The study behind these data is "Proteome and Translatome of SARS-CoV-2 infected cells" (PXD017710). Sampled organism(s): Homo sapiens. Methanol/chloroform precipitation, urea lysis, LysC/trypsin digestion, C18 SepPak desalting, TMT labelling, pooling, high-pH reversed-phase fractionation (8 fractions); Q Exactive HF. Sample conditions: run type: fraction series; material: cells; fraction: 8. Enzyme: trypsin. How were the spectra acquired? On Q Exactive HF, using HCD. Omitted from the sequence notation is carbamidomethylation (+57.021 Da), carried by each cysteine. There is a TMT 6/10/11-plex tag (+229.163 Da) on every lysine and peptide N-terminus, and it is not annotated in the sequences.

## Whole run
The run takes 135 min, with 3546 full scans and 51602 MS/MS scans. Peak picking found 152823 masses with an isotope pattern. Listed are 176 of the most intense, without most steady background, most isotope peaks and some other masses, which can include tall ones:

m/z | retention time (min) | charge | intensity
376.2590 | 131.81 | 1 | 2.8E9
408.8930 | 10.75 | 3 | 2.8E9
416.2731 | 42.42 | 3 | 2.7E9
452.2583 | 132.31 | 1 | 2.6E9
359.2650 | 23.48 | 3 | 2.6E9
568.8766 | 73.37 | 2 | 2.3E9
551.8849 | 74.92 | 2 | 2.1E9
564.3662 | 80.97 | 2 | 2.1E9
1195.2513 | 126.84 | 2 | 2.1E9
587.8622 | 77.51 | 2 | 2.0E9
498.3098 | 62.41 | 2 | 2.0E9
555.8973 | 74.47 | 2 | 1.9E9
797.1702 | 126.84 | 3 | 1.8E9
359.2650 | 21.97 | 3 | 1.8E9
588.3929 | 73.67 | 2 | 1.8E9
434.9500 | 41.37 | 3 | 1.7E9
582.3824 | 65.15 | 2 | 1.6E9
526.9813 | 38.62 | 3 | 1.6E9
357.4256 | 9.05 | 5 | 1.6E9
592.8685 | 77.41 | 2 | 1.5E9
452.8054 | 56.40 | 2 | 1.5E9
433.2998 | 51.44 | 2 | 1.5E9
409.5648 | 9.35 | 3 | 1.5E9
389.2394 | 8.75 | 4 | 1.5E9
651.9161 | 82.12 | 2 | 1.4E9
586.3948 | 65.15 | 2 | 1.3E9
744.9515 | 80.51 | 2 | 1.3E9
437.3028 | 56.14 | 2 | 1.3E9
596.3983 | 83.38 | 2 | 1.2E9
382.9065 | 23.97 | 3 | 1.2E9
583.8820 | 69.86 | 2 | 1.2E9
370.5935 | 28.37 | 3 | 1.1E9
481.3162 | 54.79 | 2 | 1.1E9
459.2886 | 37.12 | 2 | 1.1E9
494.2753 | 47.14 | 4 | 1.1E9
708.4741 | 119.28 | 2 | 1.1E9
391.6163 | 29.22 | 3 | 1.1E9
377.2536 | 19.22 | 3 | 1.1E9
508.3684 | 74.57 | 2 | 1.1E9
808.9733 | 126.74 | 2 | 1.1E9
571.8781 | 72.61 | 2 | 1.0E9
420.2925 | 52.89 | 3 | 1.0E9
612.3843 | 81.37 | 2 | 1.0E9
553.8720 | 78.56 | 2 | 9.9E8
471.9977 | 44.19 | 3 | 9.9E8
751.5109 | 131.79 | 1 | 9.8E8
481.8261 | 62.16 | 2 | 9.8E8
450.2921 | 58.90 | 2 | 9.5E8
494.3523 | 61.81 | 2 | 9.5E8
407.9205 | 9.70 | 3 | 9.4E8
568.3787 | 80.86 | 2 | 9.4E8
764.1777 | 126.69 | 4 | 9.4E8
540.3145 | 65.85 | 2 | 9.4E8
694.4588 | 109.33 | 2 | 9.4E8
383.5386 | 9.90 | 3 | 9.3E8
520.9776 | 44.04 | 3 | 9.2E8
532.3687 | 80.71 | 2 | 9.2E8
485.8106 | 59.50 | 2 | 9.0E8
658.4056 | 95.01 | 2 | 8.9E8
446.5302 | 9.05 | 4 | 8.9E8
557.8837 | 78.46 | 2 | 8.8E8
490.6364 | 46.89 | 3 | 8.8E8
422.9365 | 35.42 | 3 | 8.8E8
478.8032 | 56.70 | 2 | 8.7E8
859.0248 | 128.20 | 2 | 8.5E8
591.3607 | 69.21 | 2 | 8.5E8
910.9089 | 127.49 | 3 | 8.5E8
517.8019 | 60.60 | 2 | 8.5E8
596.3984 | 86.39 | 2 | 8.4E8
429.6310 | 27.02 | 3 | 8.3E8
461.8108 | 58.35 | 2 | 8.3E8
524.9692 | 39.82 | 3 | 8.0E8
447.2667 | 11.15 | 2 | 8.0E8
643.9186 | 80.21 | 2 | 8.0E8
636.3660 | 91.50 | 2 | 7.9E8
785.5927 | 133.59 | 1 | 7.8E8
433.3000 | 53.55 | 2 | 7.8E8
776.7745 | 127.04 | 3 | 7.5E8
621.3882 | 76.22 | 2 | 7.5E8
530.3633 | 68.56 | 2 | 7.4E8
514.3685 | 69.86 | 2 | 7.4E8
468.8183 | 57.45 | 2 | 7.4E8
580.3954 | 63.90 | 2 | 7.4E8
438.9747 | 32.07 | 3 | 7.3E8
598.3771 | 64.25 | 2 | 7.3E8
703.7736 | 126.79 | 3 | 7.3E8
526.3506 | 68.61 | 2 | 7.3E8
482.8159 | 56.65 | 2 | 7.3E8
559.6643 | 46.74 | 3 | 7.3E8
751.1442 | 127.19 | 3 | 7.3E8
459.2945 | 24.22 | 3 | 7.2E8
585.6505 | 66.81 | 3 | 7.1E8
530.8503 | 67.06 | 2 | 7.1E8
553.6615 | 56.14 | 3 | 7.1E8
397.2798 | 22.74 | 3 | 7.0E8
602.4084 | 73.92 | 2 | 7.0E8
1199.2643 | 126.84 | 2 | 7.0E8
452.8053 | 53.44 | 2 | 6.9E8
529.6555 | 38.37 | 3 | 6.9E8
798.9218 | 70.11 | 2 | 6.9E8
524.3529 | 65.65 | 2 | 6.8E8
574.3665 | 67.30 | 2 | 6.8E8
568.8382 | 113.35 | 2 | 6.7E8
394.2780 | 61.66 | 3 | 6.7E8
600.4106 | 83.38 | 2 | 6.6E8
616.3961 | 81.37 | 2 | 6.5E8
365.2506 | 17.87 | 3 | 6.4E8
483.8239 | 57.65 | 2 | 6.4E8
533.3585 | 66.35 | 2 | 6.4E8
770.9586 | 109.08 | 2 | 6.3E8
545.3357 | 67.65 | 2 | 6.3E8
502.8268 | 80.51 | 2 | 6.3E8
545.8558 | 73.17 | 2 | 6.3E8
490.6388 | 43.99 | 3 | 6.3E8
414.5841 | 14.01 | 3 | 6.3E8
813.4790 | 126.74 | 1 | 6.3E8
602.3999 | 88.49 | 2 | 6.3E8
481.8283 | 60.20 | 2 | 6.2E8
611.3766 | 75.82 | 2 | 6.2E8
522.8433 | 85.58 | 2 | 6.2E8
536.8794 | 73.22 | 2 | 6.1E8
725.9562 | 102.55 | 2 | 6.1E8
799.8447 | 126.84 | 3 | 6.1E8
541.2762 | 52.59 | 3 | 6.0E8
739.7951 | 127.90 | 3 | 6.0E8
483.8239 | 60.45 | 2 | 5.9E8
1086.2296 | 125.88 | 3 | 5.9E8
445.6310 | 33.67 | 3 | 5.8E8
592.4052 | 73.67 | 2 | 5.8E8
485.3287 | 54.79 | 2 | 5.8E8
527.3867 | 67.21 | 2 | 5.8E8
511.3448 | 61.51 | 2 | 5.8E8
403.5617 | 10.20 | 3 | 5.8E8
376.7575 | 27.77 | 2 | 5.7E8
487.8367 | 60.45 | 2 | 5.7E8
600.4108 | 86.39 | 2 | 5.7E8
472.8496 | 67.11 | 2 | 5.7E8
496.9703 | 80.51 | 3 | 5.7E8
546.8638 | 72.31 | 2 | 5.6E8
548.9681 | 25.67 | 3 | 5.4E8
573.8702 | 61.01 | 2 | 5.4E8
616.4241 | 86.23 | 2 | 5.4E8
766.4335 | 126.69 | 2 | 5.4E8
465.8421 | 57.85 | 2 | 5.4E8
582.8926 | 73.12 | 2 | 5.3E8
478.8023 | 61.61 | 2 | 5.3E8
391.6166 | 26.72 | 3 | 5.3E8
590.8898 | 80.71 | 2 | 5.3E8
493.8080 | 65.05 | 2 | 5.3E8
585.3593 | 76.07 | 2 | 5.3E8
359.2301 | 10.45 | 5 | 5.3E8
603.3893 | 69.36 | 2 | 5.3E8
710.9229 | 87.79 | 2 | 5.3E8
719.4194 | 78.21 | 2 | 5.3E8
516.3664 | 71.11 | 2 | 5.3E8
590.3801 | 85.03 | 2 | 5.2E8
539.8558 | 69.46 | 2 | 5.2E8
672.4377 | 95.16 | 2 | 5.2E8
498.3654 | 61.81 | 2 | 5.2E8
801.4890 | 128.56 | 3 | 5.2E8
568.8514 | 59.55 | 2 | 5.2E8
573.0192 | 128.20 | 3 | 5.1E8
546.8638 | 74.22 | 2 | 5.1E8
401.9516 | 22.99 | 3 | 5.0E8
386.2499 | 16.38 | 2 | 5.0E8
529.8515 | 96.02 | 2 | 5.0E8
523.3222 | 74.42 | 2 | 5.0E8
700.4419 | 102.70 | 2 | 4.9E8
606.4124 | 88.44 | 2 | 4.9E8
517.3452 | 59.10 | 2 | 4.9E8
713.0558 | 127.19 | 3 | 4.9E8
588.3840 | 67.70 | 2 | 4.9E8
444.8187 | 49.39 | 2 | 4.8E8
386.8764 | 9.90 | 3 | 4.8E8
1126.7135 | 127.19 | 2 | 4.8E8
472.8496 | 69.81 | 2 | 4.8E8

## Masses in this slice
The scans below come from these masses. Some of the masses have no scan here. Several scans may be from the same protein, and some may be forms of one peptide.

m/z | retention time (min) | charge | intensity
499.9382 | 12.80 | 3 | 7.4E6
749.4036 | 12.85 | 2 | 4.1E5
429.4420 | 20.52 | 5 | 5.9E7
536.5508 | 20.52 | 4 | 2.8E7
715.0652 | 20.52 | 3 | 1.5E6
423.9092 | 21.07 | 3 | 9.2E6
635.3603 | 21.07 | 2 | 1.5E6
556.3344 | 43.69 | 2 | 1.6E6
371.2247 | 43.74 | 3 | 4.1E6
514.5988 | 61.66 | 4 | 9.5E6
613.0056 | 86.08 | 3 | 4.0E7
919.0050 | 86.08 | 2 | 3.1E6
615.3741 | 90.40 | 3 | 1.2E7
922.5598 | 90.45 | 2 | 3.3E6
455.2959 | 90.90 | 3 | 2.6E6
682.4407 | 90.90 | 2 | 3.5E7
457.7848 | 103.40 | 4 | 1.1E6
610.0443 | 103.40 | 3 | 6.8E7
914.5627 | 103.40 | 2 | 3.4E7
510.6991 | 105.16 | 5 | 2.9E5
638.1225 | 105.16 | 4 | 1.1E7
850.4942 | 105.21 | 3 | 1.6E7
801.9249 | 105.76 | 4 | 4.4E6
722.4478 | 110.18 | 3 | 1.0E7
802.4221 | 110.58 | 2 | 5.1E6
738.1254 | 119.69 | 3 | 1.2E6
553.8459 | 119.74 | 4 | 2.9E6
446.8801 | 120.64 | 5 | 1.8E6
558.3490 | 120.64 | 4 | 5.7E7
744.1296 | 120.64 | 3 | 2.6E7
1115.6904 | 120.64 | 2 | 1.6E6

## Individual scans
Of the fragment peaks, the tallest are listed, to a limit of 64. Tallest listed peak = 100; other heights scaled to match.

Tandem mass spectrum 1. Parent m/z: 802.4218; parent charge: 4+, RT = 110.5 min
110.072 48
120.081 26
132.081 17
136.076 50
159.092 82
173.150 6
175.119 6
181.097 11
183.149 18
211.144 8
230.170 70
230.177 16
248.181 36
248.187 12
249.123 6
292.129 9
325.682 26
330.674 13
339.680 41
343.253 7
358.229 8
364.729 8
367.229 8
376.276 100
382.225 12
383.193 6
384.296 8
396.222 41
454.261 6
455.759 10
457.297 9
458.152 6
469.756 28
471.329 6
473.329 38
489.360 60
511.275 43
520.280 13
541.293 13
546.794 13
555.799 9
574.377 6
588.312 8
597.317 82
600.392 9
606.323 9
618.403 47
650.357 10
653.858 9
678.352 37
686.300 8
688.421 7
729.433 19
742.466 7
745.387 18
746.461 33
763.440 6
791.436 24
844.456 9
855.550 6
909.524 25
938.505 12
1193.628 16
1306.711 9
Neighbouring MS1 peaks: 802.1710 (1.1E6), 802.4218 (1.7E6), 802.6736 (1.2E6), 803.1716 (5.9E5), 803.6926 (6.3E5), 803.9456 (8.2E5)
Fragment annotation:
- y1 +K, 376.28
- y2 +L, 489.36
- y3 +E, 618.40
- y4 +Q, 746.46
- y5 +Y, 909.52
- b1 +H, 367.23
- b2 +S, 454.26
- b3 +S, 541.29
- b4 +H, 678.35
- b4^2, 339.68
- b5 +L, 791.44
- b5^2, 396.22
- b6 +F, 938.51
- b6^2, 469.76
- b7^2 +T, 520.28
- b8^2 +A, 555.80
- b9^2 +T, 606.32
- y3-H2O, 600.39
- y4-NH3, 729.43
- y4-H2O^2, 364.73
- b4-H2O^2, 330.67
- b7-H2O^2, 511.28
- b8-H2O^2, 546.79
- b9-H2O, 1193.63
- b9-H2O^2, 597.32
- b10-H2O, 1306.71
- b10-H2O^2, 653.86
- a4, 650.36
- a5, 763.44
- int(IP-CO), 183.15
- int(IP), 211.14
- int(FT), 249.12
- int(YQ), 292.13
- int(PLN[Deamidated]G), 383.19
- imm(H), 110.07
- imm(F), 120.08
- imm(Y), 136.08
- imm(W), 159.09
- whole tag, 230.17
Candidate peptides:
1. HSSHLFTATIPLN[Deamidated]GTSDTWYQELK with an M+1 precursor (high, 90%)

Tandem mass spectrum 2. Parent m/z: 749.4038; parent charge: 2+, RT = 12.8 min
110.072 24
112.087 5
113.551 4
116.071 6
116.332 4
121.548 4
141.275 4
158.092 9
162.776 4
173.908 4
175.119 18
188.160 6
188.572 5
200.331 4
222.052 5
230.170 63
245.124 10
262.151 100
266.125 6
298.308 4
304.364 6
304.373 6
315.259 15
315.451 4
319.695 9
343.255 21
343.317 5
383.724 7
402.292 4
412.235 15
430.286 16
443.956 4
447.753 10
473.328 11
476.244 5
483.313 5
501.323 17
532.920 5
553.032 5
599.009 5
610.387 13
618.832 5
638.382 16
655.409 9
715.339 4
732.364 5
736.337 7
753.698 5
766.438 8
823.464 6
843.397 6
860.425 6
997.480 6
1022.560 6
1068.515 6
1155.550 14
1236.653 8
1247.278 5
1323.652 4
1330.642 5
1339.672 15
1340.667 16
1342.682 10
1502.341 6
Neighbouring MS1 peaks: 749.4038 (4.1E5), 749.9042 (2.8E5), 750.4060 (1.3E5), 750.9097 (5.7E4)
Fragment annotation:
- y1 +R, 175.12
- y2 +S, 262.15
- y4 +VD, 476.24
- y7 +GAQ, 732.36
- y8 +Q, 860.43
- y9 +H, 997.48
- y10 +A, 1068.52
- y11 +S, 1155.55
- b1 +I, 343.26
- b2 +S, 430.29
- b3 +A, 501.32
- b4 +H, 638.38
- b5 +Q, 766.44
- b6 +G, 823.46
- b6^2, 412.24
- b7^2 +A, 447.75
- b8 +Q, 1022.56
- b10 +VD, 1236.65
- b10^2, 618.83
- y1-NH3, 158.09
- y2-NH3, 245.12
- y7-NH3, 715.34
- y8-NH3, 843.40
- b3-H2O, 483.31
- a1, 315.26
- a2, 402.29
- a3, 473.33
- a4, 610.39
- int(HQ), 266.13
- imm(H), 110.07
- imm(R-NH3), 112.09
- whole tag, 230.17
Candidate peptides:
1. ISAHQGAQVDSR (very high, 99%)

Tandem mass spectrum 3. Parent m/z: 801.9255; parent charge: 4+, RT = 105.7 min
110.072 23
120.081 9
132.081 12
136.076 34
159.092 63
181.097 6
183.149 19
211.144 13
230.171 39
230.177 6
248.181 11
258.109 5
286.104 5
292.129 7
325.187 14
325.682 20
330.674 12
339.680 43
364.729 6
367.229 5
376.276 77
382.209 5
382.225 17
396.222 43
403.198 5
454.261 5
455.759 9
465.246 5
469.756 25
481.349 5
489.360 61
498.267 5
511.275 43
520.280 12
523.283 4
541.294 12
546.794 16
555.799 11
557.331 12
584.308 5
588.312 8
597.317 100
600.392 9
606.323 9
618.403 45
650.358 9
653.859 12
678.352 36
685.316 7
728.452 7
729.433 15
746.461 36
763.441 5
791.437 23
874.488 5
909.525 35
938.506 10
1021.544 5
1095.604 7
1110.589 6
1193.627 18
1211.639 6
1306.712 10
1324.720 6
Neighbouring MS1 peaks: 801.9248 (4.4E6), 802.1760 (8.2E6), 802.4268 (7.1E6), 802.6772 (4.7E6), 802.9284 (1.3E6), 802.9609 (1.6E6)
Fragment annotation:
- y1 +K, 376.28
- y2 +L, 489.36
- y3 +E, 618.40
- y4 +Q, 746.46
- y5 +Y, 909.53
- y6 +W, 1095.60
- b1 +H, 367.23
- b2 +S, 454.26
- b3 +S, 541.29
- b4 +H, 678.35
- b4^2, 339.68
- b5 +L, 791.44
- b5^2, 396.22
- b6 +F, 938.51
- b6^2, 469.76
- b7^2 +T, 520.28
- b8 +A, 1110.59
- b8^2, 555.80
- b9 +T, 1211.64
- b9^2, 606.32
- b10 +I, 1324.72
- y3-H2O, 600.39
- y4-H2O, 728.45
- y4-NH3, 729.43
- y4-H2O^2, 364.73
- b3-H2O, 523.28
- b4-H2O^2, 330.67
- b7-H2O, 1021.54
- b7-H2O^2, 511.28
- b8-H2O^2, 546.79
- b9-H2O, 1193.63
- b9-H2O^2, 597.32
- b10-H2O, 1306.71
- b10-H2O^2, 653.86
- a4, 650.36
- a5, 763.44
- int(IP-CO), 183.15
- int(IP), 211.14
- int(QE), 258.11
- int(YQ), 292.13
- int(PLN), 325.19
- int(PLNG), 382.21
- imm(H), 110.07
- imm(F), 120.08
- imm(Y), 136.08
- imm(W), 159.09
- whole tag, 230.17
Candidate peptides:
1. HSSHLFTATIPLNGTSDTWYQELK (very high, 99%)

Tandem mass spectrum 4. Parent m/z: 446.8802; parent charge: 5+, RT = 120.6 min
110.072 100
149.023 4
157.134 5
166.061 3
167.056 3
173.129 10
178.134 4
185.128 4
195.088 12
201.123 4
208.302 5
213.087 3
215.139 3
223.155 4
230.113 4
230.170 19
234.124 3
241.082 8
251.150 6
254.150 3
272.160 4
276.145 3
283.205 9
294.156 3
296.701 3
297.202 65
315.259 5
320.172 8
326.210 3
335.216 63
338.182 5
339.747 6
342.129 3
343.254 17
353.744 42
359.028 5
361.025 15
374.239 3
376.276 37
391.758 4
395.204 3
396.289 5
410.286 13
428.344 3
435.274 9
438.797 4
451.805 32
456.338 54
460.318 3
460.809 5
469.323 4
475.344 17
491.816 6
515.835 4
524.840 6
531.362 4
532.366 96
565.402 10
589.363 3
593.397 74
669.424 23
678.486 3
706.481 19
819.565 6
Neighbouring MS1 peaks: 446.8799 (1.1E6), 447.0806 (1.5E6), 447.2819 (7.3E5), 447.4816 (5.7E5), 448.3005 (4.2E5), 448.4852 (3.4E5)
Fragment annotation:
- y1 +K, 376.28
- y2 +V, 475.34
- y3 +G, 532.37
- y4 +H, 669.42
- y4^2, 335.22
- y5^2 +I, 391.76
- y6^2 +S, 435.27
- y7^2 +L, 491.82
- b1 +I, 343.25
- b2 +L, 456.34
- b3 +H, 593.40
- b3^2, 297.20
- b4 +L, 706.48
- b4^2, 353.74
- b5 +L, 819.57
- b5^2, 410.29
- b6^2 +T, 460.81
- b7^2 +Q, 524.84
- b8^2 +E, 589.36
- b6-H2O^2, 451.81
- b7-H2O^2, 515.84
- a1, 315.26
- a2, 428.34
- a3, 565.40
- a4, 678.49
- int(AL-CO), 157.13
- int(LS-CO), 173.13
- int(AL), 185.13
- int(HG), 195.09
- int(LS), 201.12
- int(LT), 215.14
- int(LH-CO), 223.16
- int(TQ), 230.11
- int(LH), 251.15
- int(ALS-H2O), 254.15
- int(ALS), 272.16
- int(HGV), 294.16
- int(SIH-H2O), 320.17
- int(SIH), 338.18
- int(SIHG), 395.20
- imm(H), 110.07
- whole tag, 230.17
Candidate peptides:
1. ILHLLTQEALSIHGVK (very high, 99%)

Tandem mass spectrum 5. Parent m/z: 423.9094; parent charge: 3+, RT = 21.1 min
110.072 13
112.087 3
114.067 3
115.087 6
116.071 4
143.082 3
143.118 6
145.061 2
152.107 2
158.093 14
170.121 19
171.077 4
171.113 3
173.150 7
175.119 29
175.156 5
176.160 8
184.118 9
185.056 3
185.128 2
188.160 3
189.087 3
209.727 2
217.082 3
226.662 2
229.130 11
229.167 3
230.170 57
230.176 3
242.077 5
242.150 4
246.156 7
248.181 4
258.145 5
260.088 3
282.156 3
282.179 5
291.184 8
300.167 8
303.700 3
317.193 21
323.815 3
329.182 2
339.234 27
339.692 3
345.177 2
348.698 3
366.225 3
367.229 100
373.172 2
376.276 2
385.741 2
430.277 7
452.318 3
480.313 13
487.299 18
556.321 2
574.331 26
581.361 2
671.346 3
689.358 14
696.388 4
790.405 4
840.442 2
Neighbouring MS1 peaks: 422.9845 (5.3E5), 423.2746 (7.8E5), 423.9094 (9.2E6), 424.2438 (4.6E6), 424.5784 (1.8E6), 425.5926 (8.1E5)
Fragment annotation:
- y1 +R, 175.12
- y2 +A, 246.16
- y3 +A, 317.19
- y4 +L, 430.28
- y5 +G, 487.30
- y6 +S, 574.33
- y7 +D, 689.36
- y8 +T, 790.41
- b1 +H, 367.23
- b1^2, 184.12
- b2 +I, 480.31
- b3 +T, 581.36
- b3^2, 291.18
- b4 +D, 696.39
- b4^2, 348.70
- b6 +SG, 840.44
- y1-NH3, 158.09
- y2-NH3, 229.13
- y3-NH3, 300.17
- y6-H2O, 556.32
- y7-H2O, 671.35
- b3-H2O^2, 282.18
- b4-H2O^2, 339.69
- a1, 339.23
- a2, 452.32
- int(AA-CO), 115.09
- int(AA), 143.08
- int(GL-CO), 143.12
- int(SG), 145.06
- int(GL), 171.11
- int(LA), 185.13
- int(TD-CO), 189.09
- int(TD), 217.08
- int(DSG-H2O), 242.08
- int(GLA), 242.15
- int(SGL), 258.15
- int(DSG), 260.09
- int(SGLA), 329.18
- int(DSGL), 373.17
- imm(H), 110.07
- imm(R-NH3), 112.09
- whole tag, 230.17
Candidate peptides:
1. HITDSGLAAR (very high, 99%)

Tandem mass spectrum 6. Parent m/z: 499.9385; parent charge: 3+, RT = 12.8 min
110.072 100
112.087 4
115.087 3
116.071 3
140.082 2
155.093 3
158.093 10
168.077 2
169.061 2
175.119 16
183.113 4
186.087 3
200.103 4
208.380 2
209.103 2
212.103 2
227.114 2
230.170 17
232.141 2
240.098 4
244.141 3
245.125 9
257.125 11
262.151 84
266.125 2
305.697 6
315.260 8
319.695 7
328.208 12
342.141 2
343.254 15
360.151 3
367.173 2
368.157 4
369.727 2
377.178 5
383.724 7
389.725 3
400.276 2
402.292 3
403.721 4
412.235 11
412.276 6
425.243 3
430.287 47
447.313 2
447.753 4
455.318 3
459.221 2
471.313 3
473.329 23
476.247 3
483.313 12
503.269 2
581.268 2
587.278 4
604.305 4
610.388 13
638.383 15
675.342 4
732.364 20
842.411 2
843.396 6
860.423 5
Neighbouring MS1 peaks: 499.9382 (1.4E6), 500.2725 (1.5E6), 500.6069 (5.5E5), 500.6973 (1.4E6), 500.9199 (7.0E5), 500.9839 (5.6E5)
Same neutral mass as scan 2, in a different charge state and at about the same time. The peaks in common include that scan's b4, b6^2, b7^2, y1, y2, y4, y7 and y8.
Fragment annotation:
- y1 +R, 175.12
- y2 +S, 262.15
- y3 +D, 377.18
- y4 +V, 476.25
- y5 +Q, 604.31
- y6 +A, 675.34
- y7 +G, 732.36
- y8 +Q, 860.42
- b1 +I, 343.25
- b2 +S, 430.29
- b4 +AH, 638.38
- b4^2, 319.70
- b5^2 +Q, 383.72
- b6^2 +G, 412.24
- b7^2 +A, 447.75
- y1-NH3, 158.09
- y2-H2O, 244.14
- y2-NH3, 245.13
- y3-NH3, 360.15
- y4-NH3, 459.22
- y5-NH3, 587.28
- y8-H2O, 842.41
- y8-NH3, 843.40
- b2-H2O, 412.28
- b3-H2O, 483.31
- b6-NH3^2, 403.72
- b8-NH3^2, 503.27
- a1, 315.26
- a2, 402.29
- a3, 473.33
- a4, 610.39
- int(QG), 186.09
- int(AQ), 200.10
- int(AH), 209.10
- int(QGA), 257.13
- int(HQ), 266.13
- imm(H), 110.07
- imm(R-NH3), 112.09
- whole tag, 230.17
Candidate peptides:
1. ISAHQGAQVDSR (very high, 99%)

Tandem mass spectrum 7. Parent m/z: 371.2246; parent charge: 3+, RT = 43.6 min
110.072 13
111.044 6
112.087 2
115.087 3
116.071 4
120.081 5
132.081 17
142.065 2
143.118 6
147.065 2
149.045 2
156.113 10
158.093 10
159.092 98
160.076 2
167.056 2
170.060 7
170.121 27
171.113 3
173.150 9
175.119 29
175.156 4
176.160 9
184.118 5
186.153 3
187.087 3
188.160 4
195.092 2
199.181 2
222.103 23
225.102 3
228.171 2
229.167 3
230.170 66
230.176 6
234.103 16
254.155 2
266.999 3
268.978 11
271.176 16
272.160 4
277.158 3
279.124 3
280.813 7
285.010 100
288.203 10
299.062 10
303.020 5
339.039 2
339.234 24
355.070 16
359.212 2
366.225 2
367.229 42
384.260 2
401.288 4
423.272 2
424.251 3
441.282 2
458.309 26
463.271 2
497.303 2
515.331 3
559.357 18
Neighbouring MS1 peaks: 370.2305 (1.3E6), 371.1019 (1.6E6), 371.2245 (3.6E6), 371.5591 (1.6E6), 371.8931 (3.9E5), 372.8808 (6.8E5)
Fragment annotation:
- y1 +R, 175.12
- y2 +L, 288.20
- y3 +I, 401.29
- y4 +G, 458.31
- y5 +T, 559.36
- b1 +H, 367.23
- b1^2, 184.12
- b2^2 +W, 277.16
- y1-NH3, 158.09
- y2-NH3, 271.18
- y3-NH3, 384.26
- y4-NH3, 441.28
- a1, 339.23
- int(GI-CO), 143.12
- int(GI), 171.11
- int(TGI), 272.16
- imm(H), 110.07
- imm(R-NH3), 112.09
- imm(W), 159.09
- whole tag, 230.17
Candidate peptides:
1. HWTGILR (very high, 99%)

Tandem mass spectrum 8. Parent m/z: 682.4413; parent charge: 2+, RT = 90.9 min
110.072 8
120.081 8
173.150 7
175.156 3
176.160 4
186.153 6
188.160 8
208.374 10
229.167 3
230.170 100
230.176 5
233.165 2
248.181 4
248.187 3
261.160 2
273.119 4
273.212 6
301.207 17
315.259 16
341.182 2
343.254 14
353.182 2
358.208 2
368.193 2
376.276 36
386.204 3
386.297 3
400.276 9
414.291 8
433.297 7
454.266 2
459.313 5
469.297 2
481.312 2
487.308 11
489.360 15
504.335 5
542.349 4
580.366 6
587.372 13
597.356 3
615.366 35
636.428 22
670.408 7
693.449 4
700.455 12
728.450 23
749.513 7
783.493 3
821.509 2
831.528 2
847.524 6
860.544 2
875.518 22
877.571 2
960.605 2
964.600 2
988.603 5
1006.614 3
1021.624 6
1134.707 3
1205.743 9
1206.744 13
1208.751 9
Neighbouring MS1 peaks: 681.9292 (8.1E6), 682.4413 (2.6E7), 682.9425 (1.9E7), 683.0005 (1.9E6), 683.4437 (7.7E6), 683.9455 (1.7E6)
Fragment annotation:
- y1 +K, 376.28
- y2 +I, 489.36
- y3 +F, 636.43
- y4 +I, 749.51
- y5 +Q, 877.57
- y6 +S, 964.60
- y7 +G, 1021.62
- b1 +L, 343.25
- b2 +G, 400.28
- b3 +S, 487.31
- b4 +Q, 615.37
- b5 +I, 728.45
- b6 +F, 875.52
- b7 +I, 988.60
- y5-NH3, 860.54
- b3-H2O, 469.30
- b4-H2O, 597.36
- a1, 315.26
- a3, 459.31
- a4, 587.37
- a5, 700.46
- a6, 847.52
- a7, 960.61
- int(IF-CO), 233.17
- int(IF), 261.16
- int(GSQ), 273.12
- int(GSQI), 386.20
- imm(F), 120.08
- whole tag, 230.17
Candidate peptides:
1. LGSQIFIK (very high, 99%)
Probable co-eluting peptide: AIQQLFGK (2+, m/z 681.93): b2 414.29, y2 433.30, b3 542.35, y3 580.37, b4 670.41, y4 693.45, b5 783.49, y5 821.51

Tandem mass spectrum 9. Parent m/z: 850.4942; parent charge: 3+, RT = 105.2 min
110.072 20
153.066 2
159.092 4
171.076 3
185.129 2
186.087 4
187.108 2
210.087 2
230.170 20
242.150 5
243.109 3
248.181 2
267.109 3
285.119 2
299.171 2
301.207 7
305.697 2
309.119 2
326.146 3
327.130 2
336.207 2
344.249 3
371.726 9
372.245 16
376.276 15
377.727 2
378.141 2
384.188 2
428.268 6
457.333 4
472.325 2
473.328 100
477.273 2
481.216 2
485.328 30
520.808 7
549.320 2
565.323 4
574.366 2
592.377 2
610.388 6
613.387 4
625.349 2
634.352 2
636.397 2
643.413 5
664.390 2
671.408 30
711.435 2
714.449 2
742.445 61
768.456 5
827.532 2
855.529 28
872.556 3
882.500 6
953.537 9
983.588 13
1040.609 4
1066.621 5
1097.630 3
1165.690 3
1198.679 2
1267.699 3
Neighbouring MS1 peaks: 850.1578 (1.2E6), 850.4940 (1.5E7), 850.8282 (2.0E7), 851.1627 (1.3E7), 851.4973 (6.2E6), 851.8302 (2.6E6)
Fragment annotation:
- y1 +K, 376.28
- y2 +P, 473.33
- y3 +H, 610.39
- y3^2, 305.70
- y4 +T, 711.44
- y5 +G, 768.46
- y6 +N, 882.50
- y7 +A, 953.54
- y7^2, 477.27
- y8 +I, 1066.62
- y9 +V, 1165.69
- b1 +A, 301.21
- b2 +A, 372.25
- b3 +L, 485.33
- b4 +W, 671.41
- b5 +A, 742.45
- b6 +L, 855.53
- b7 +Q, 983.59
- b8 +G, 1040.61
- b9 +G, 1097.63
- b10 +T, 1198.68
- y3-H2O, 592.38
- b11-H2O, 1267.70
- a2, 344.25
- a3, 457.33
- a4, 643.41
- a5, 714.45
- a6, 827.53
- int(AL), 185.13
- int(QG), 186.09
- int(SV), 187.11
- int(LQ), 242.15
- int(QGG), 243.11
- int(LQG), 299.17
- imm(H), 110.07
- imm(W), 159.09
- whole tag, 230.17
Candidate peptides:
1. AALWALQGGTSVVIANGTHPK (very high, 99%)

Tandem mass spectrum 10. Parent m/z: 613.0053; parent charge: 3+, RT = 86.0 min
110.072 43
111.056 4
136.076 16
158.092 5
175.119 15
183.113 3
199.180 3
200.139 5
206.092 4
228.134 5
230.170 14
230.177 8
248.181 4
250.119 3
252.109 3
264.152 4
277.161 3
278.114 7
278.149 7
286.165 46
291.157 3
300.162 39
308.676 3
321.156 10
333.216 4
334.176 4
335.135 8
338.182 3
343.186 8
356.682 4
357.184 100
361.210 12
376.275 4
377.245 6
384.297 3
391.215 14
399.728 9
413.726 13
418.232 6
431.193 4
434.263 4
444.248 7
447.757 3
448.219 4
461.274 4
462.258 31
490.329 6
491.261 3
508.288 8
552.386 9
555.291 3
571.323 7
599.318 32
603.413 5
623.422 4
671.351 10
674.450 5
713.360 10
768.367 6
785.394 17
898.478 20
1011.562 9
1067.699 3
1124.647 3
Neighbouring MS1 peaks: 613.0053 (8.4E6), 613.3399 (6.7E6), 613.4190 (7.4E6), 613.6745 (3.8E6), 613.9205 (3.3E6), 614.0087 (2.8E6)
Fragment annotation:
- y1 +R, 175.12
- y2 +Y, 338.18
- y4 +GL, 508.29
- y5 +Y, 671.35
- y6 +N, 785.39
- y7 +L, 898.48
- y8 +L, 1011.56
- y9 +L, 1124.65
- b1 +M, 361.21
- b2 +T, 462.26
- b3 +H, 599.32
- b3^2, 300.16
- b4 +N, 713.36
- b4^2, 357.18
- b5^2 +L, 413.73
- y1-NH3, 158.09
- y2-NH3, 321.16
- y4-NH3, 491.26
- y6-NH3, 768.37
- b2-H2O, 444.25
- b3-H2O^2, 291.16
- a1, 333.22
- a2, 434.26
- a3, 571.32
- int(NL-CO), 200.14
- int(NL), 228.13
- int(NY-CO), 250.12
- int(HN), 252.11
- int(NY), 278.11
- int(YGL), 334.18
- int(NYG), 335.14
- int(LNYG), 448.22
- imm(H), 110.07
- imm(Y), 136.08
- whole tag, 230.17
Candidate peptides:
1. MTHNLLLNYGLYR (very high, 99%)

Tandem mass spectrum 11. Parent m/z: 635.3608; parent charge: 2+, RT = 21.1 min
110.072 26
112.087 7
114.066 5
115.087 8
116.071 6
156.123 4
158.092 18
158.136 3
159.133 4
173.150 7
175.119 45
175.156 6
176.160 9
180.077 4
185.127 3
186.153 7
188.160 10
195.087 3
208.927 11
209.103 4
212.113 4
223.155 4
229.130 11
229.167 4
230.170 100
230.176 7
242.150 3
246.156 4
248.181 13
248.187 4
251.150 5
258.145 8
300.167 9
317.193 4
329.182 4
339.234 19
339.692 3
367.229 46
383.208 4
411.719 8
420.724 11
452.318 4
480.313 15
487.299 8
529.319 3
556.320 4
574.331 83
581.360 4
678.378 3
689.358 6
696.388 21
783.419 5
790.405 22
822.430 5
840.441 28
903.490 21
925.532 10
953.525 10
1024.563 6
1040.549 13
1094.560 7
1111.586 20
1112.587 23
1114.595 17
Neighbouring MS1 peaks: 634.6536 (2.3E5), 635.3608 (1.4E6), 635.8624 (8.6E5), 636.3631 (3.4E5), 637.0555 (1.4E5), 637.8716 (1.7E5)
Same neutral mass as scan 5, at another charge and at about the same time. Shared peaks include scan 5's b6, y1, y2, y3, y5, y6, y7 and y8.
Fragment annotation:
- y1 +R, 175.12
- y2 +A, 246.16
- y3 +A, 317.19
- y5 +GL, 487.30
- y6 +S, 574.33
- y7 +D, 689.36
- y8 +T, 790.41
- y9 +I, 903.49
- b1 +H, 367.23
- b2 +I, 480.31
- b3 +T, 581.36
- b4 +D, 696.39
- b5 +S, 783.42
- b6 +G, 840.44
- b6^2, 420.72
- b7 +L, 953.53
- b8 +A, 1024.56
- y1-NH3, 158.09
- y2-NH3, 229.13
- y3-NH3, 300.17
- y6-H2O, 556.32
- b4-H2O, 678.38
- b5-H2O^2, 383.21
- b6-H2O, 822.43
- b6-H2O^2, 411.72
- a1, 339.23
- a2, 452.32
- a7, 925.53
- int(LA), 185.13
- int(GLA), 242.15
- int(SGL), 258.15
- int(SGLA), 329.18
- imm(H), 110.07
- imm(R-NH3), 112.09
- whole tag, 230.17
Candidate peptides:
1. HITDSGLAAR (very high, 99%)

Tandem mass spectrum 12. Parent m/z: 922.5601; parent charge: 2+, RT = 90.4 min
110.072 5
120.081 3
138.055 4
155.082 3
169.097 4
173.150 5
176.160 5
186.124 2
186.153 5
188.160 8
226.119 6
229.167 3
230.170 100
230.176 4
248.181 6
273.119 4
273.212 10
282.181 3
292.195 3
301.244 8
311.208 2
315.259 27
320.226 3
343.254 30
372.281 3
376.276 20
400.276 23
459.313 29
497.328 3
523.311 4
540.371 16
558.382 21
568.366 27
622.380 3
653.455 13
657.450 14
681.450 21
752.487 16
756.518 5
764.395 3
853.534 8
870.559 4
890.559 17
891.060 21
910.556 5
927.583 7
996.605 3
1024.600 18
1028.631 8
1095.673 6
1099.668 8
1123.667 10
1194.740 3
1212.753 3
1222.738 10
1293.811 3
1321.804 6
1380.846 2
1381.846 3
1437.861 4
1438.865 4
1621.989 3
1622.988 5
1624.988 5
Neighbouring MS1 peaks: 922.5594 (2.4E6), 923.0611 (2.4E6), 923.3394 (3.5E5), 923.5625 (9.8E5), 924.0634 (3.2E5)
Fragment annotation:
- y1 +K, 376.28
- y2 +M[Oxidation], 523.31
- y3 +V, 622.38
- b1 +L, 343.25
- b2 +G, 400.28
- b3 +P, 497.33
- b4 +A, 568.37
- b5 +L, 681.45
- b6 +A, 752.49
- b7 +T, 853.53
- b8 +G, 910.56
- b9 +N, 1024.60
- b10 +V, 1123.67
- b11 +V, 1222.74
- b12 +V, 1321.80
- y2-CH4SO, 459.31
- y3-CH4SO, 558.38
- y4-CH4SO, 657.45
- y5-CH4SO, 756.52
- y6-CH4SO, 870.56
- y7-CH4SO, 927.58
- y8-CH4SO, 1028.63
- y9-CH4SO, 1099.67
- y10-CH4SO, 1212.75
- y12-CH4SO, 1380.85
- y13-CH4SO, 1437.86
- a1, 315.26
- a2, 372.28
- a4, 540.37
- a5, 653.46
- a9, 996.61
- a10, 1095.67
- a11, 1194.74
- a12, 1293.81
- prec-CH4SO^2, 890.56
- int(GPA), 226.12
- int(TGN), 273.12
- int(PAL), 282.18
- whole tag, 230.17
- prec-CH4SO^2 M+1, 891.06
- y12-CH4SO M+1, 1381.85
- y13-CH4SO M+1, 1438.87
Candidate peptides:
1. LGPALATGNVVVM[Oxidation]K (very high, 99%)

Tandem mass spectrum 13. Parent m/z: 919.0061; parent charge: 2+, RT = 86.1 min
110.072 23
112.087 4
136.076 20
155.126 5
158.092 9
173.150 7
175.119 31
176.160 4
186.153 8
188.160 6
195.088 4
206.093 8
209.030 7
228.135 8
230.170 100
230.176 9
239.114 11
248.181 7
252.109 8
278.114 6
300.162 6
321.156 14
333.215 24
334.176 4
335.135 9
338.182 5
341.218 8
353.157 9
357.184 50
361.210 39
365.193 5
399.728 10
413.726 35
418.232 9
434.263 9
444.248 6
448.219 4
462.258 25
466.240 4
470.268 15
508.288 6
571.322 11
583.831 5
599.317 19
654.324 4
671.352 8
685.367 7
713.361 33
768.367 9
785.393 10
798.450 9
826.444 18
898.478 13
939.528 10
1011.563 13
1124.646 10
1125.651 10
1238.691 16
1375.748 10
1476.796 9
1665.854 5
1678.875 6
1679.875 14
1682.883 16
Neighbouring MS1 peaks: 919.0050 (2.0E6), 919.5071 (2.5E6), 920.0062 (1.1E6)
The same neutral mass as scan 10, at another charge and at about the same time. The peaks in common include scan 10's y1, y2, y4, y5, y6, y7, y8 and y9.
Fragment annotation:
- y1 +R, 175.12
- y2 +Y, 338.18
- y4 +GL, 508.29
- y5 +Y, 671.35
- y6 +N, 785.39
- y7 +L, 898.48
- y8 +L, 1011.56
- y9 +L, 1124.65
- y10 +N, 1238.69
- y11 +H, 1375.75
- y12 +T, 1476.80
- b1 +M, 361.21
- b2 +T, 462.26
- b3 +H, 599.32
- b4 +N, 713.36
- b5 +L, 826.44
- b6 +L, 939.53
- b6^2, 470.27
- b8^2 +LN, 583.83
- y1-NH3, 158.09
- y2-NH3, 321.16
- y5-NH3, 654.32
- y6-NH3, 768.37
- b2-H2O, 444.25
- b10-NH3^2, 685.37
- a1, 333.22
- a2, 434.26
- a3, 571.32
- a5, 798.45
- int(NL), 228.14
- int(TH), 239.11
- int(HN), 252.11
- int(NY), 278.11
- int(YGL), 334.18
- int(NYG), 335.14
- int(NLL), 341.22
- int(THN), 353.16
- int(HNL), 365.19
- int(LNYG), 448.22
- int(THNL), 466.24
- imm(H), 110.07
- imm(R-NH3), 112.09
- imm(Y), 136.08
- whole tag, 230.17
- y9 M+1, 1125.65
Candidate peptides:
1. MTHNLLLNYGLYR (very high, 99%)

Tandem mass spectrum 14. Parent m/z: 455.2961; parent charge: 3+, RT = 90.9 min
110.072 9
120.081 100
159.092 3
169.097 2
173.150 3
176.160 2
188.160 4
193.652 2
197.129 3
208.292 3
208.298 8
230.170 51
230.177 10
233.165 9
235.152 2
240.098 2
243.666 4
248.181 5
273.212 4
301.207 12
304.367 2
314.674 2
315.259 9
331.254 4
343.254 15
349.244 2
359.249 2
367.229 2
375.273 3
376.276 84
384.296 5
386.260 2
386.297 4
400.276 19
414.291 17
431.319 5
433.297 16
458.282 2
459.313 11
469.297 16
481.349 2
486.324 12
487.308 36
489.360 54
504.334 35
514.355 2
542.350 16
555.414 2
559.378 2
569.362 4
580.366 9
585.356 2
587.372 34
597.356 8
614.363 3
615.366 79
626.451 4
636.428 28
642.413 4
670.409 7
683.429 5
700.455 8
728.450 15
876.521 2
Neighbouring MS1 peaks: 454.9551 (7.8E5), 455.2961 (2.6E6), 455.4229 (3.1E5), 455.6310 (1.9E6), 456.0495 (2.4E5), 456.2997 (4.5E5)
Same neutral mass as scan 8, in a different charge state and at about the same time. Shared peaks include scan 8's b1, b2, b3, b4, b5, y1, y2 and y3.
Fragment annotation:
- y1 +K, 376.28
- y2 +I, 489.36
- y3 +F, 636.43
- b1 +L, 343.25
- b2 +G, 400.28
- b3 +S, 487.31
- b4 +Q, 615.37
- b5 +I, 728.45
- y1-NH3, 359.25
- b3-H2O, 469.30
- b4-H2O, 597.36
- a1, 315.26
- a3, 459.31
- a4, 587.37
- a5, 700.46
- imm(F), 120.08
- whole tag, 230.17
Candidate peptides:
1. LGSQIFIK (very high, 99%)

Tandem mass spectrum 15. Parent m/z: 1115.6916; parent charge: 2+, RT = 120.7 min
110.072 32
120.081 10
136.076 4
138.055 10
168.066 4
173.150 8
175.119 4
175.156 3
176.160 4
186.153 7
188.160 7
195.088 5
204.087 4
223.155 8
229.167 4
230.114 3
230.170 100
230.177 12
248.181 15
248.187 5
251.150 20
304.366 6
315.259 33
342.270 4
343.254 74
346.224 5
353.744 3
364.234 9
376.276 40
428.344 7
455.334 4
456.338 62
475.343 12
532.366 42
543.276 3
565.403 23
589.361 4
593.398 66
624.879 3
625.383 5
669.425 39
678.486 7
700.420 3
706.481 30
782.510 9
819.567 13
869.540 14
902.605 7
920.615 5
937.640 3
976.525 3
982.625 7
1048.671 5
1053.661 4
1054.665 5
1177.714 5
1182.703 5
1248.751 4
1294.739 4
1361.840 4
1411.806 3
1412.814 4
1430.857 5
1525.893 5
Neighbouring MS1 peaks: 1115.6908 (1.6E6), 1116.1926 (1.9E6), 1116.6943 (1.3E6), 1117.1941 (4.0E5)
The same neutral mass as scan 4, at another charge and at about the same time. Recurring here: that scan's b3, b4, b5, b8^2, y1, y2, y3 and y4.
Fragment annotation:
- y1 +K, 376.28
- y2 +V, 475.34
- y3 +G, 532.37
- y4 +H, 669.43
- y5 +I, 782.51
- y6 +S, 869.54
- y7 +L, 982.63
- y8 +A, 1053.66
- y9 +E, 1182.70
- y11 +TQ, 1411.81
- b1 +I, 343.25
- b2 +L, 456.34
- b3 +H, 593.40
- b4 +L, 706.48
- b5 +L, 819.57
- b6 +T, 920.62
- b7 +Q, 1048.67
- b8 +E, 1177.71
- b8^2, 589.36
- b9 +A, 1248.75
- b9^2, 624.88
- b10 +L, 1361.84
- b6-H2O, 902.61
- b11-H2O, 1430.86
- a1, 315.26
- a2, 428.34
- a3, 565.40
- a4, 678.49
- int(HG), 195.09
- int(LH-CO), 223.16
- int(TQ), 230.11
- int(LH), 251.15
- int(LHL), 364.23
- imm(H), 110.07
- whole tag, 230.17
- b9^2 M+1, 625.38
- y8 M+1, 1054.67
- y11 M+1, 1412.81
Candidate peptides:
1. ILHLLTQEALSIHGVK (very high, 99%)

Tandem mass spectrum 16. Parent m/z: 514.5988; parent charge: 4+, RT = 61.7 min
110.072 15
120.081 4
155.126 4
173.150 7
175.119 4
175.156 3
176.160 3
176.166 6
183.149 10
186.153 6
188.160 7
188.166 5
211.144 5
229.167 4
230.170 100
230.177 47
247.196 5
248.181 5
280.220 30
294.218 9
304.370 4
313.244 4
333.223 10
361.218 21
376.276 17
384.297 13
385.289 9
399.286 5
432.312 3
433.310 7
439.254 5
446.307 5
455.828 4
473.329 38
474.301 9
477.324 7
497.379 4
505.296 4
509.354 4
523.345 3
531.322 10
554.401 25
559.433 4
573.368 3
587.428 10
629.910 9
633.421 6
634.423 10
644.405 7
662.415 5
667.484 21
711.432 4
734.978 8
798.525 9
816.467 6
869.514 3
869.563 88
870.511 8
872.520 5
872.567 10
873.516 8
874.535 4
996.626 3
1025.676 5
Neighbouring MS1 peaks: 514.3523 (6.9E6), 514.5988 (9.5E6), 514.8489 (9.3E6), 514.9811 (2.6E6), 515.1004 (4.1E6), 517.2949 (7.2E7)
Fragment annotation:
- y1 +K, 376.28
- y2 +P, 473.33
- y6^2, 573.37
- y7^2 +L, 629.91
- y9^2 +PI, 734.98
- b1 +K, 587.43
- b1^2, 294.22
- b3^2 +PI, 399.29
- b4^2 +L, 455.83
- b5 +D, 1025.68
- a1, 559.43
- whole tag, 230.17
Candidate peptides:
1. KPILDVTKPK (very high, 99%)

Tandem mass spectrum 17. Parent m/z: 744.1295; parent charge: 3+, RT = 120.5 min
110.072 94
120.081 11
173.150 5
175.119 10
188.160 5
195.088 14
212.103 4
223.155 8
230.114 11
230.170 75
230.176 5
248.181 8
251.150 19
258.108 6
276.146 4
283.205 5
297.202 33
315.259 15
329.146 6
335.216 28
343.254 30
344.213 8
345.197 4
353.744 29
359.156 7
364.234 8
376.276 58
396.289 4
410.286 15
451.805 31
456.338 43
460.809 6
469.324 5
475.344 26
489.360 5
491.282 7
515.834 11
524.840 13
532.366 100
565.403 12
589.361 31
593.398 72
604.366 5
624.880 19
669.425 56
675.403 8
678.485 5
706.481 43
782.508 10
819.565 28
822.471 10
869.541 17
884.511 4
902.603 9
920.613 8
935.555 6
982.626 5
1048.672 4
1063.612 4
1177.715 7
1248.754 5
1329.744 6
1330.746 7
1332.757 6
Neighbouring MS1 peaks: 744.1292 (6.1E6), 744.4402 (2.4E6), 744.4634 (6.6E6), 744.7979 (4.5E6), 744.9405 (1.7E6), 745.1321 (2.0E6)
Same neutral mass as scan 15, at another charge and at about the same time. Shared peaks include scan 15's b9^2, y1, y2, y3, y4, y5, y6 and y7.
Fragment annotation:
- y1 +K, 376.28
- y2 +V, 475.34
- y3 +G, 532.37
- y4 +H, 669.43
- y4^2, 335.22
- y5 +I, 782.51
- y6 +S, 869.54
- y7 +L, 982.63
- b1 +I, 343.25
- b2 +L, 456.34
- b3 +H, 593.40
- b3^2, 297.20
- b4 +L, 706.48
- b4^2, 353.74
- b5 +L, 819.57
- b5^2, 410.29
- b6 +T, 920.61
- b6^2, 460.81
- b7 +Q, 1048.67
- b7^2, 524.84
- b8 +E, 1177.72
- b8^2, 589.36
- b9 +A, 1248.75
- b9^2, 624.88
- y15-H2O^2, 935.56
- b6-H2O, 902.60
- b6-H2O^2, 451.81
- b7-H2O^2, 515.83
- a1, 315.26
- a3, 565.40
- a4, 678.49
- int(HG), 195.09
- int(TQ-H2O), 212.10
- int(LH-CO), 223.16
- int(TQ), 230.11
- int(LH), 251.15
- int(QE), 258.11
- int(QEA), 329.15
- int(TQE), 359.16
- int(LHL), 364.23
- imm(H), 110.07
- whole tag, 230.17
Candidate peptides:
1. ILHLLTQEALSIHGVK (very high, 99%)

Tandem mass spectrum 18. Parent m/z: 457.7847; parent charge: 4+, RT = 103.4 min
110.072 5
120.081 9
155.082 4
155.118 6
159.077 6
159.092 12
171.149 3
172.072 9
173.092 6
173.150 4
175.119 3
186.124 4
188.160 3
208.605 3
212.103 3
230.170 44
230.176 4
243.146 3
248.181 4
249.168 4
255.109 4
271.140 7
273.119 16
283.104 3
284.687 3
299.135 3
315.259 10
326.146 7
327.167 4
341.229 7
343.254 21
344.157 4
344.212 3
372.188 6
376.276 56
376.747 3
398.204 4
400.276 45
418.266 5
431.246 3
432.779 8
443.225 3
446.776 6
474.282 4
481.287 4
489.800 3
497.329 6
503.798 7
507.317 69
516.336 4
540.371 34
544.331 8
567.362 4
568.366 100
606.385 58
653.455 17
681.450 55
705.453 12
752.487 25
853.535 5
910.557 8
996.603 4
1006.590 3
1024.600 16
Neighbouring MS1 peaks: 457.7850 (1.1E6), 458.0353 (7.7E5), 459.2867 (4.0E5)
Relative to scan 12, this peptide measures about 16.00 Da lighter. Shared peaks include scan 12's b3, b4, b5, b6, b7, b8, b9 and y1. Shifted by that mass: scan 12's y2 to 507.32, y3 to 606.39.
Fragment annotation:
- y1 +K, 376.28
- y2 +M, 507.32
- y3 +V, 606.39
- y4 +V, 705.45
- b1 +L, 343.25
- b2 +G, 400.28
- b3 +P, 497.33
- b4 +A, 568.37
- b5 +L, 681.45
- b6 +A, 752.49
- b7 +T, 853.54
- b8 +G, 910.56
- b9 +N, 1024.60
- b9-H2O, 1006.59
- a1, 315.26
- a4, 540.37
- a5, 653.46
- a9, 996.60
- int(GP), 155.08
- int(TG), 159.08
- int(GN), 172.07
- int(AT), 173.09
- int(TGN-H2O), 255.11
- int(GNV), 271.14
- int(TGN), 273.12
- int(ATGN), 344.16
- int(TGNV), 372.19
- whole tag, 230.17
Candidate peptides:
1. LGPALATGNVVVMK (very high, 99%)

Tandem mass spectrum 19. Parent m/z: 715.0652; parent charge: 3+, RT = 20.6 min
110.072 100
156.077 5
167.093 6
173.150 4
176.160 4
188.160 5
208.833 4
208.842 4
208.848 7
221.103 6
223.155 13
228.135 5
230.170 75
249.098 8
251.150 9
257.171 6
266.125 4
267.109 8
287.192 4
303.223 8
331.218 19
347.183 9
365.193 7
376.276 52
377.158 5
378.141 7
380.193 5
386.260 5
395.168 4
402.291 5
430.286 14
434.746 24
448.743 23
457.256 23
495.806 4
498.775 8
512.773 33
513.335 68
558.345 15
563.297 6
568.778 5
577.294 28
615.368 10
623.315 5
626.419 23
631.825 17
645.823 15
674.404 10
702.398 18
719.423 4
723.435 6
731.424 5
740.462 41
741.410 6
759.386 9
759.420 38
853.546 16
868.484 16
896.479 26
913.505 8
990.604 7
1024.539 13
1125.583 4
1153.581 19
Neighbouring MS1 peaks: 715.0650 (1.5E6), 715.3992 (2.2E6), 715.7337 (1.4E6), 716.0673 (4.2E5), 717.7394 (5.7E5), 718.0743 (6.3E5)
Fragment annotation:
- y1 +K, 376.28
- y2 +H, 513.34
- y2^2, 257.17
- y3 +I, 626.42
- y4 +N, 740.46
- y5 +I, 853.55
- y6 +H, 990.60
- y6^2, 495.81
- b1 +T, 331.22
- b2 +V, 430.29
- b3 +Q, 558.35
- b4 +G, 615.37
- b5 +S, 702.40
- b6 +G, 759.42
- b7 +H, 896.48
- b7^2, 448.74
- b8 +Q, 1024.54
- b8^2, 512.77
- b9 +E, 1153.58
- b9^2, 577.29
- b10^2 +H, 645.82
- b12^2 +IN, 759.39
- y4-NH3, 723.44
- b6-H2O, 741.41
- b9-NH3^2, 568.78
- a1, 303.22
- a2, 402.29
- a5, 674.40
- a6, 731.42
- a7, 868.48
- a9, 1125.58
- int(HI-CO), 223.16
- int(VQ), 228.14
- int(EH-H2O), 249.10
- int(HI), 251.15
- int(HQ), 266.13
- int(EH), 267.11
- int(HIN), 365.19
- int(HQE-H2O), 377.16
- int(EHI), 380.19
- int(HQE), 395.17
- imm(H), 110.07
- whole tag, 230.17
Candidate peptides:
1. TVQGSGHQEHINIHK (very high, 99%)

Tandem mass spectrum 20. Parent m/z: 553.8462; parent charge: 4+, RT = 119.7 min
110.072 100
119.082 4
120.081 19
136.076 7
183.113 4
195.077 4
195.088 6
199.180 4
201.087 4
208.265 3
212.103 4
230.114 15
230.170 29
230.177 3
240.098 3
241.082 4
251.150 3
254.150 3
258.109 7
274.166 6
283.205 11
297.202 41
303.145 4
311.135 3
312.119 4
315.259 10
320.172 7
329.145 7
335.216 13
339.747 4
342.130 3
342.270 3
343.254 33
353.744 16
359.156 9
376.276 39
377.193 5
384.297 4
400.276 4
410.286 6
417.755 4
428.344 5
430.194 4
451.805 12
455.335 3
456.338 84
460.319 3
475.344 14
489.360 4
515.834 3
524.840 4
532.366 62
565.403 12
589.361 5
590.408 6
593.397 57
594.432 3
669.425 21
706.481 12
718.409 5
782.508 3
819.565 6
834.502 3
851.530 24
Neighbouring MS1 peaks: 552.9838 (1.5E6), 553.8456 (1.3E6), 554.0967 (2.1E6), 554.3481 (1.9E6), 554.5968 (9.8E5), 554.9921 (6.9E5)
Relative to scan 4, this peptide measures about 18.01 Da lighter. The peaks in common include that scan's b5^2, b7^2, b8^2, y1, y2, y3, y4 and y4^2.
Fragment annotation:
- y1 +K, 376.28
- y2 +V, 475.34
- y3 +G, 532.37
- y4 +H, 669.43
- y4^2, 335.22
- y5 +I, 782.51
- y6 +S[Dehydrated], 851.53
- b1 +I, 343.25
- b2 +L, 456.34
- b3 +H, 593.40
- b3^2, 297.20
- b4 +L, 706.48
- b4^2, 353.74
- b5 +L, 819.57
- b5^2, 410.29
- b7^2 +TQ, 524.84
- b8^2 +E, 589.36
- y6-NH3, 834.50
- y6-NH3^2, 417.76
- b6-H2O^2, 451.81
- b7-H2O^2, 515.83
- a1, 315.26
- a2, 428.34
- a3, 565.40
- int(LS[Dehydrated]), 183.11
- int(HG), 195.09
- int(EA), 201.09
- int(TQ-H2O), 212.10
- int(TQ), 230.11
- int(QE-H2O), 240.10
- int(LH), 251.15
- int(ALS[Dehydrated]), 254.15
- int(QE), 258.11
- int(QEA-H2O), 311.14
- int(S[Dehydrated]IH), 320.17
- int(QEA), 329.15
- int(TQE), 359.16
- int(S[Dehydrated]IHG), 377.19
- int(TQEA), 430.19
- imm(H), 110.07
- whole tag, 230.17
Candidate peptides:
1. ILHLLTQEALS[Dehydrated]IHGVK (high, 90%)

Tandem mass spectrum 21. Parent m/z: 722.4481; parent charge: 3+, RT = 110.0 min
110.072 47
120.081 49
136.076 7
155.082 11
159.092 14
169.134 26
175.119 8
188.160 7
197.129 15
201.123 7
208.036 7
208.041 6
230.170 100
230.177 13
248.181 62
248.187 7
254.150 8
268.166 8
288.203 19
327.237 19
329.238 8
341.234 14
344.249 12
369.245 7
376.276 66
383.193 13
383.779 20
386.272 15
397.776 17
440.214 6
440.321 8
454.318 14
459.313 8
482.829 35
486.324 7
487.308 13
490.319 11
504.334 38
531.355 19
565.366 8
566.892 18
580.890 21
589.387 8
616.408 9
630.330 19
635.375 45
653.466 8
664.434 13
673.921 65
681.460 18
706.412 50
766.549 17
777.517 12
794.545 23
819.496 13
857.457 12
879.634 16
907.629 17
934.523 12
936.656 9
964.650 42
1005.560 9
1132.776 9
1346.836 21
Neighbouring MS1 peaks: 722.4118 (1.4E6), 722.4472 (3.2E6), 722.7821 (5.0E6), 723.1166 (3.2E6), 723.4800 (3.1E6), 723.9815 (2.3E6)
Fragment annotation:
- y1 +K, 376.28
- y2 +Q, 504.33
- y3 +M, 635.38
- y4 +A, 706.41
- y5 +I, 819.50
- y6 +D, 934.52
- y7 +A, 1005.56
- b1 +R, 386.27
- b4 +PVV, 681.46
- b4^2, 341.23
- b5 +I, 794.55
- b5^2, 397.78
- b6 +L, 907.63
- b6^2, 454.32
- b7 +G, 964.65
- b7^2, 482.83
- b8^2 +P, 531.36
- b9^2 +V, 580.89
- b10^2 +A, 616.41
- b11 +D, 1346.84
- b11^2, 673.92
- y2-H2O, 486.32
- y2-NH3, 487.31
- b3-NH3, 565.37
- b4-NH3, 664.43
- b5-NH3, 777.52
- a4, 653.47
- a5, 766.55
- a6, 879.63
- a7, 936.66
- int(GP), 155.08
- int(PV-CO), 169.13
- int(PV), 197.13
- int(GPV), 254.15
- int(LGP), 268.17
- int(PVAD), 383.19
- whole tag, 230.17
Candidate peptides:
1. RPVVILGPVADIAMQK (very high, 99%)

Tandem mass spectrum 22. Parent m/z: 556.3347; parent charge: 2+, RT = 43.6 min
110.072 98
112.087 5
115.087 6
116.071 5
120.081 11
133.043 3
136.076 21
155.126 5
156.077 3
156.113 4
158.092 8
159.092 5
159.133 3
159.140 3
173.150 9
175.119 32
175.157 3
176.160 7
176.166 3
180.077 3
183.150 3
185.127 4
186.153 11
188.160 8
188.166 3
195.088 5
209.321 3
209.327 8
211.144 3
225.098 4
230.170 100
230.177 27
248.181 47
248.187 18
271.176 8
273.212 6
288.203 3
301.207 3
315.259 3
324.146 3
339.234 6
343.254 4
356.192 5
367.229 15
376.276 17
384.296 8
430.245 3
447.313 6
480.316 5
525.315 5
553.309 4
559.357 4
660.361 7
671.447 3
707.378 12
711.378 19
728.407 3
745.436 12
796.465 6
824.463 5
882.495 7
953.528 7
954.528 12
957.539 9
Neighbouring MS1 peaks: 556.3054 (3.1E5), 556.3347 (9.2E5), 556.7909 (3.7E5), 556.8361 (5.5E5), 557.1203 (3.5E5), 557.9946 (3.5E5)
The same neutral mass as scan 7, at another charge and at about the same time. Recurring here: that scan's b1, y1, y2 and y5.
Fragment annotation:
- y1 +R, 175.12
- y2 +L, 288.20
- y5 +TGI, 559.36
- y6 +W, 745.44
- b1 +H, 367.23
- b2 +W, 553.31
- b4 +TG, 711.38
- b4^2, 356.19
- b5 +I, 824.46
- y1-NH3, 158.09
- y2-NH3, 271.18
- y6-NH3, 728.41
- a1, 339.23
- a2, 525.32
- a5, 796.47
- imm(H), 110.07
- imm(R-NH3), 112.09
- imm(W), 159.09
- whole tag, 230.17
Candidate peptides:
1. HWTGILR (very high, 98%)

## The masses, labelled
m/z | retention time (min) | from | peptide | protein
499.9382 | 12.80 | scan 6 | ISAHQGAQVDSR | TJP3
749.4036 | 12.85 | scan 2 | ISAHQGAQVDSR | TJP3
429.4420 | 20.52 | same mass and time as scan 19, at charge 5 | TVQGSGHQEHINIHK | CTTN
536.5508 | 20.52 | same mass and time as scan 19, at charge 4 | TVQGSGHQEHINIHK | CTTN
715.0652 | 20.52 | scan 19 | TVQGSGHQEHINIHK | CTTN
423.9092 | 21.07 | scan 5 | HITDSGLAAR | TJP3
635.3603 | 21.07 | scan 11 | HITDSGLAAR | TJP3
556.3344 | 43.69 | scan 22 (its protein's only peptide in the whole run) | HWTGILR | PLSCR1 (rests on one peptide)
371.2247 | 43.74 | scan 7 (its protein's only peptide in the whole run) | HWTGILR | PLSCR1 (rests on one peptide)
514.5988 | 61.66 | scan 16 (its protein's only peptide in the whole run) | KPILDVTKPK | LZTFL1 (rests on one peptide)
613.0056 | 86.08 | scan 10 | MTHNLLLNYGLYR | HDAC2 (or a close relative)
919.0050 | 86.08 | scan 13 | MTHNLLLNYGLYR | HDAC2 (or a close relative)
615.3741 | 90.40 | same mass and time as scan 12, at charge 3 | LGPALATGNVVVM[Oxidation]K | ALDH2
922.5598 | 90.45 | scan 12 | LGPALATGNVVVM[Oxidation]K | ALDH2
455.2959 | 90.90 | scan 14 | LGSQIFIK | TJP3
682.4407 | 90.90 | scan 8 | LGSQIFIK | TJP3
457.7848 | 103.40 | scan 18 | LGPALATGNVVVMK | ALDH2
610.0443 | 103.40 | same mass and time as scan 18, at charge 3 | LGPALATGNVVVMK | ALDH2
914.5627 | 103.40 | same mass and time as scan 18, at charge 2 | LGPALATGNVVVMK | ALDH2
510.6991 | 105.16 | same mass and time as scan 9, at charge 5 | AALWALQGGTSVVIANGTHPK | ALDH18A1
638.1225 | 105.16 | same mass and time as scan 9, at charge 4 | AALWALQGGTSVVIANGTHPK | ALDH18A1
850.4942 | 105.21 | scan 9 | AALWALQGGTSVVIANGTHPK | ALDH18A1
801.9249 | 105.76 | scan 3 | HSSHLFTATIPLNGTSDTWYQELK | TJP3
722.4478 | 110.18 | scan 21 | RPVVILGPVADIAMQK | TJP3
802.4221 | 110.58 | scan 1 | HSSHLFTATIPLN[Deamidated]GTSDTWYQELK with an M+1 precursor | TJP3
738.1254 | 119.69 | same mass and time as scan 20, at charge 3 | ILHLLTQEALS[Dehydrated]IHGVK | ALDH18A1
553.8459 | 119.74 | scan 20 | ILHLLTQEALS[Dehydrated]IHGVK | ALDH18A1
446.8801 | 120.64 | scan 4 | ILHLLTQEALSIHGVK | ALDH18A1
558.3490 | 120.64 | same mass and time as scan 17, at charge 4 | ILHLLTQEALSIHGVK | ALDH18A1
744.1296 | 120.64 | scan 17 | ILHLLTQEALSIHGVK | ALDH18A1
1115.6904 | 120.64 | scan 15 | ILHLLTQEALSIHGVK | ALDH18A1

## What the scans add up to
- Scans 1, 2, 3, 5, 6, 8, 11, 14 and 21: 5 peptides of Tight junction protein ZO-3 (TJP3, O95049). These scans cover residues 210-227, 619-634, 734-757 and 863-874 of its 919 residues.
- Scans 4, 9, 15, 17 and 20: 2 peptides of Delta-1-pyrroline-5-carboxylate synthase (ALDH18A1, P54886). These scans cover residues 314-334 and 515-530 of its 795 residues.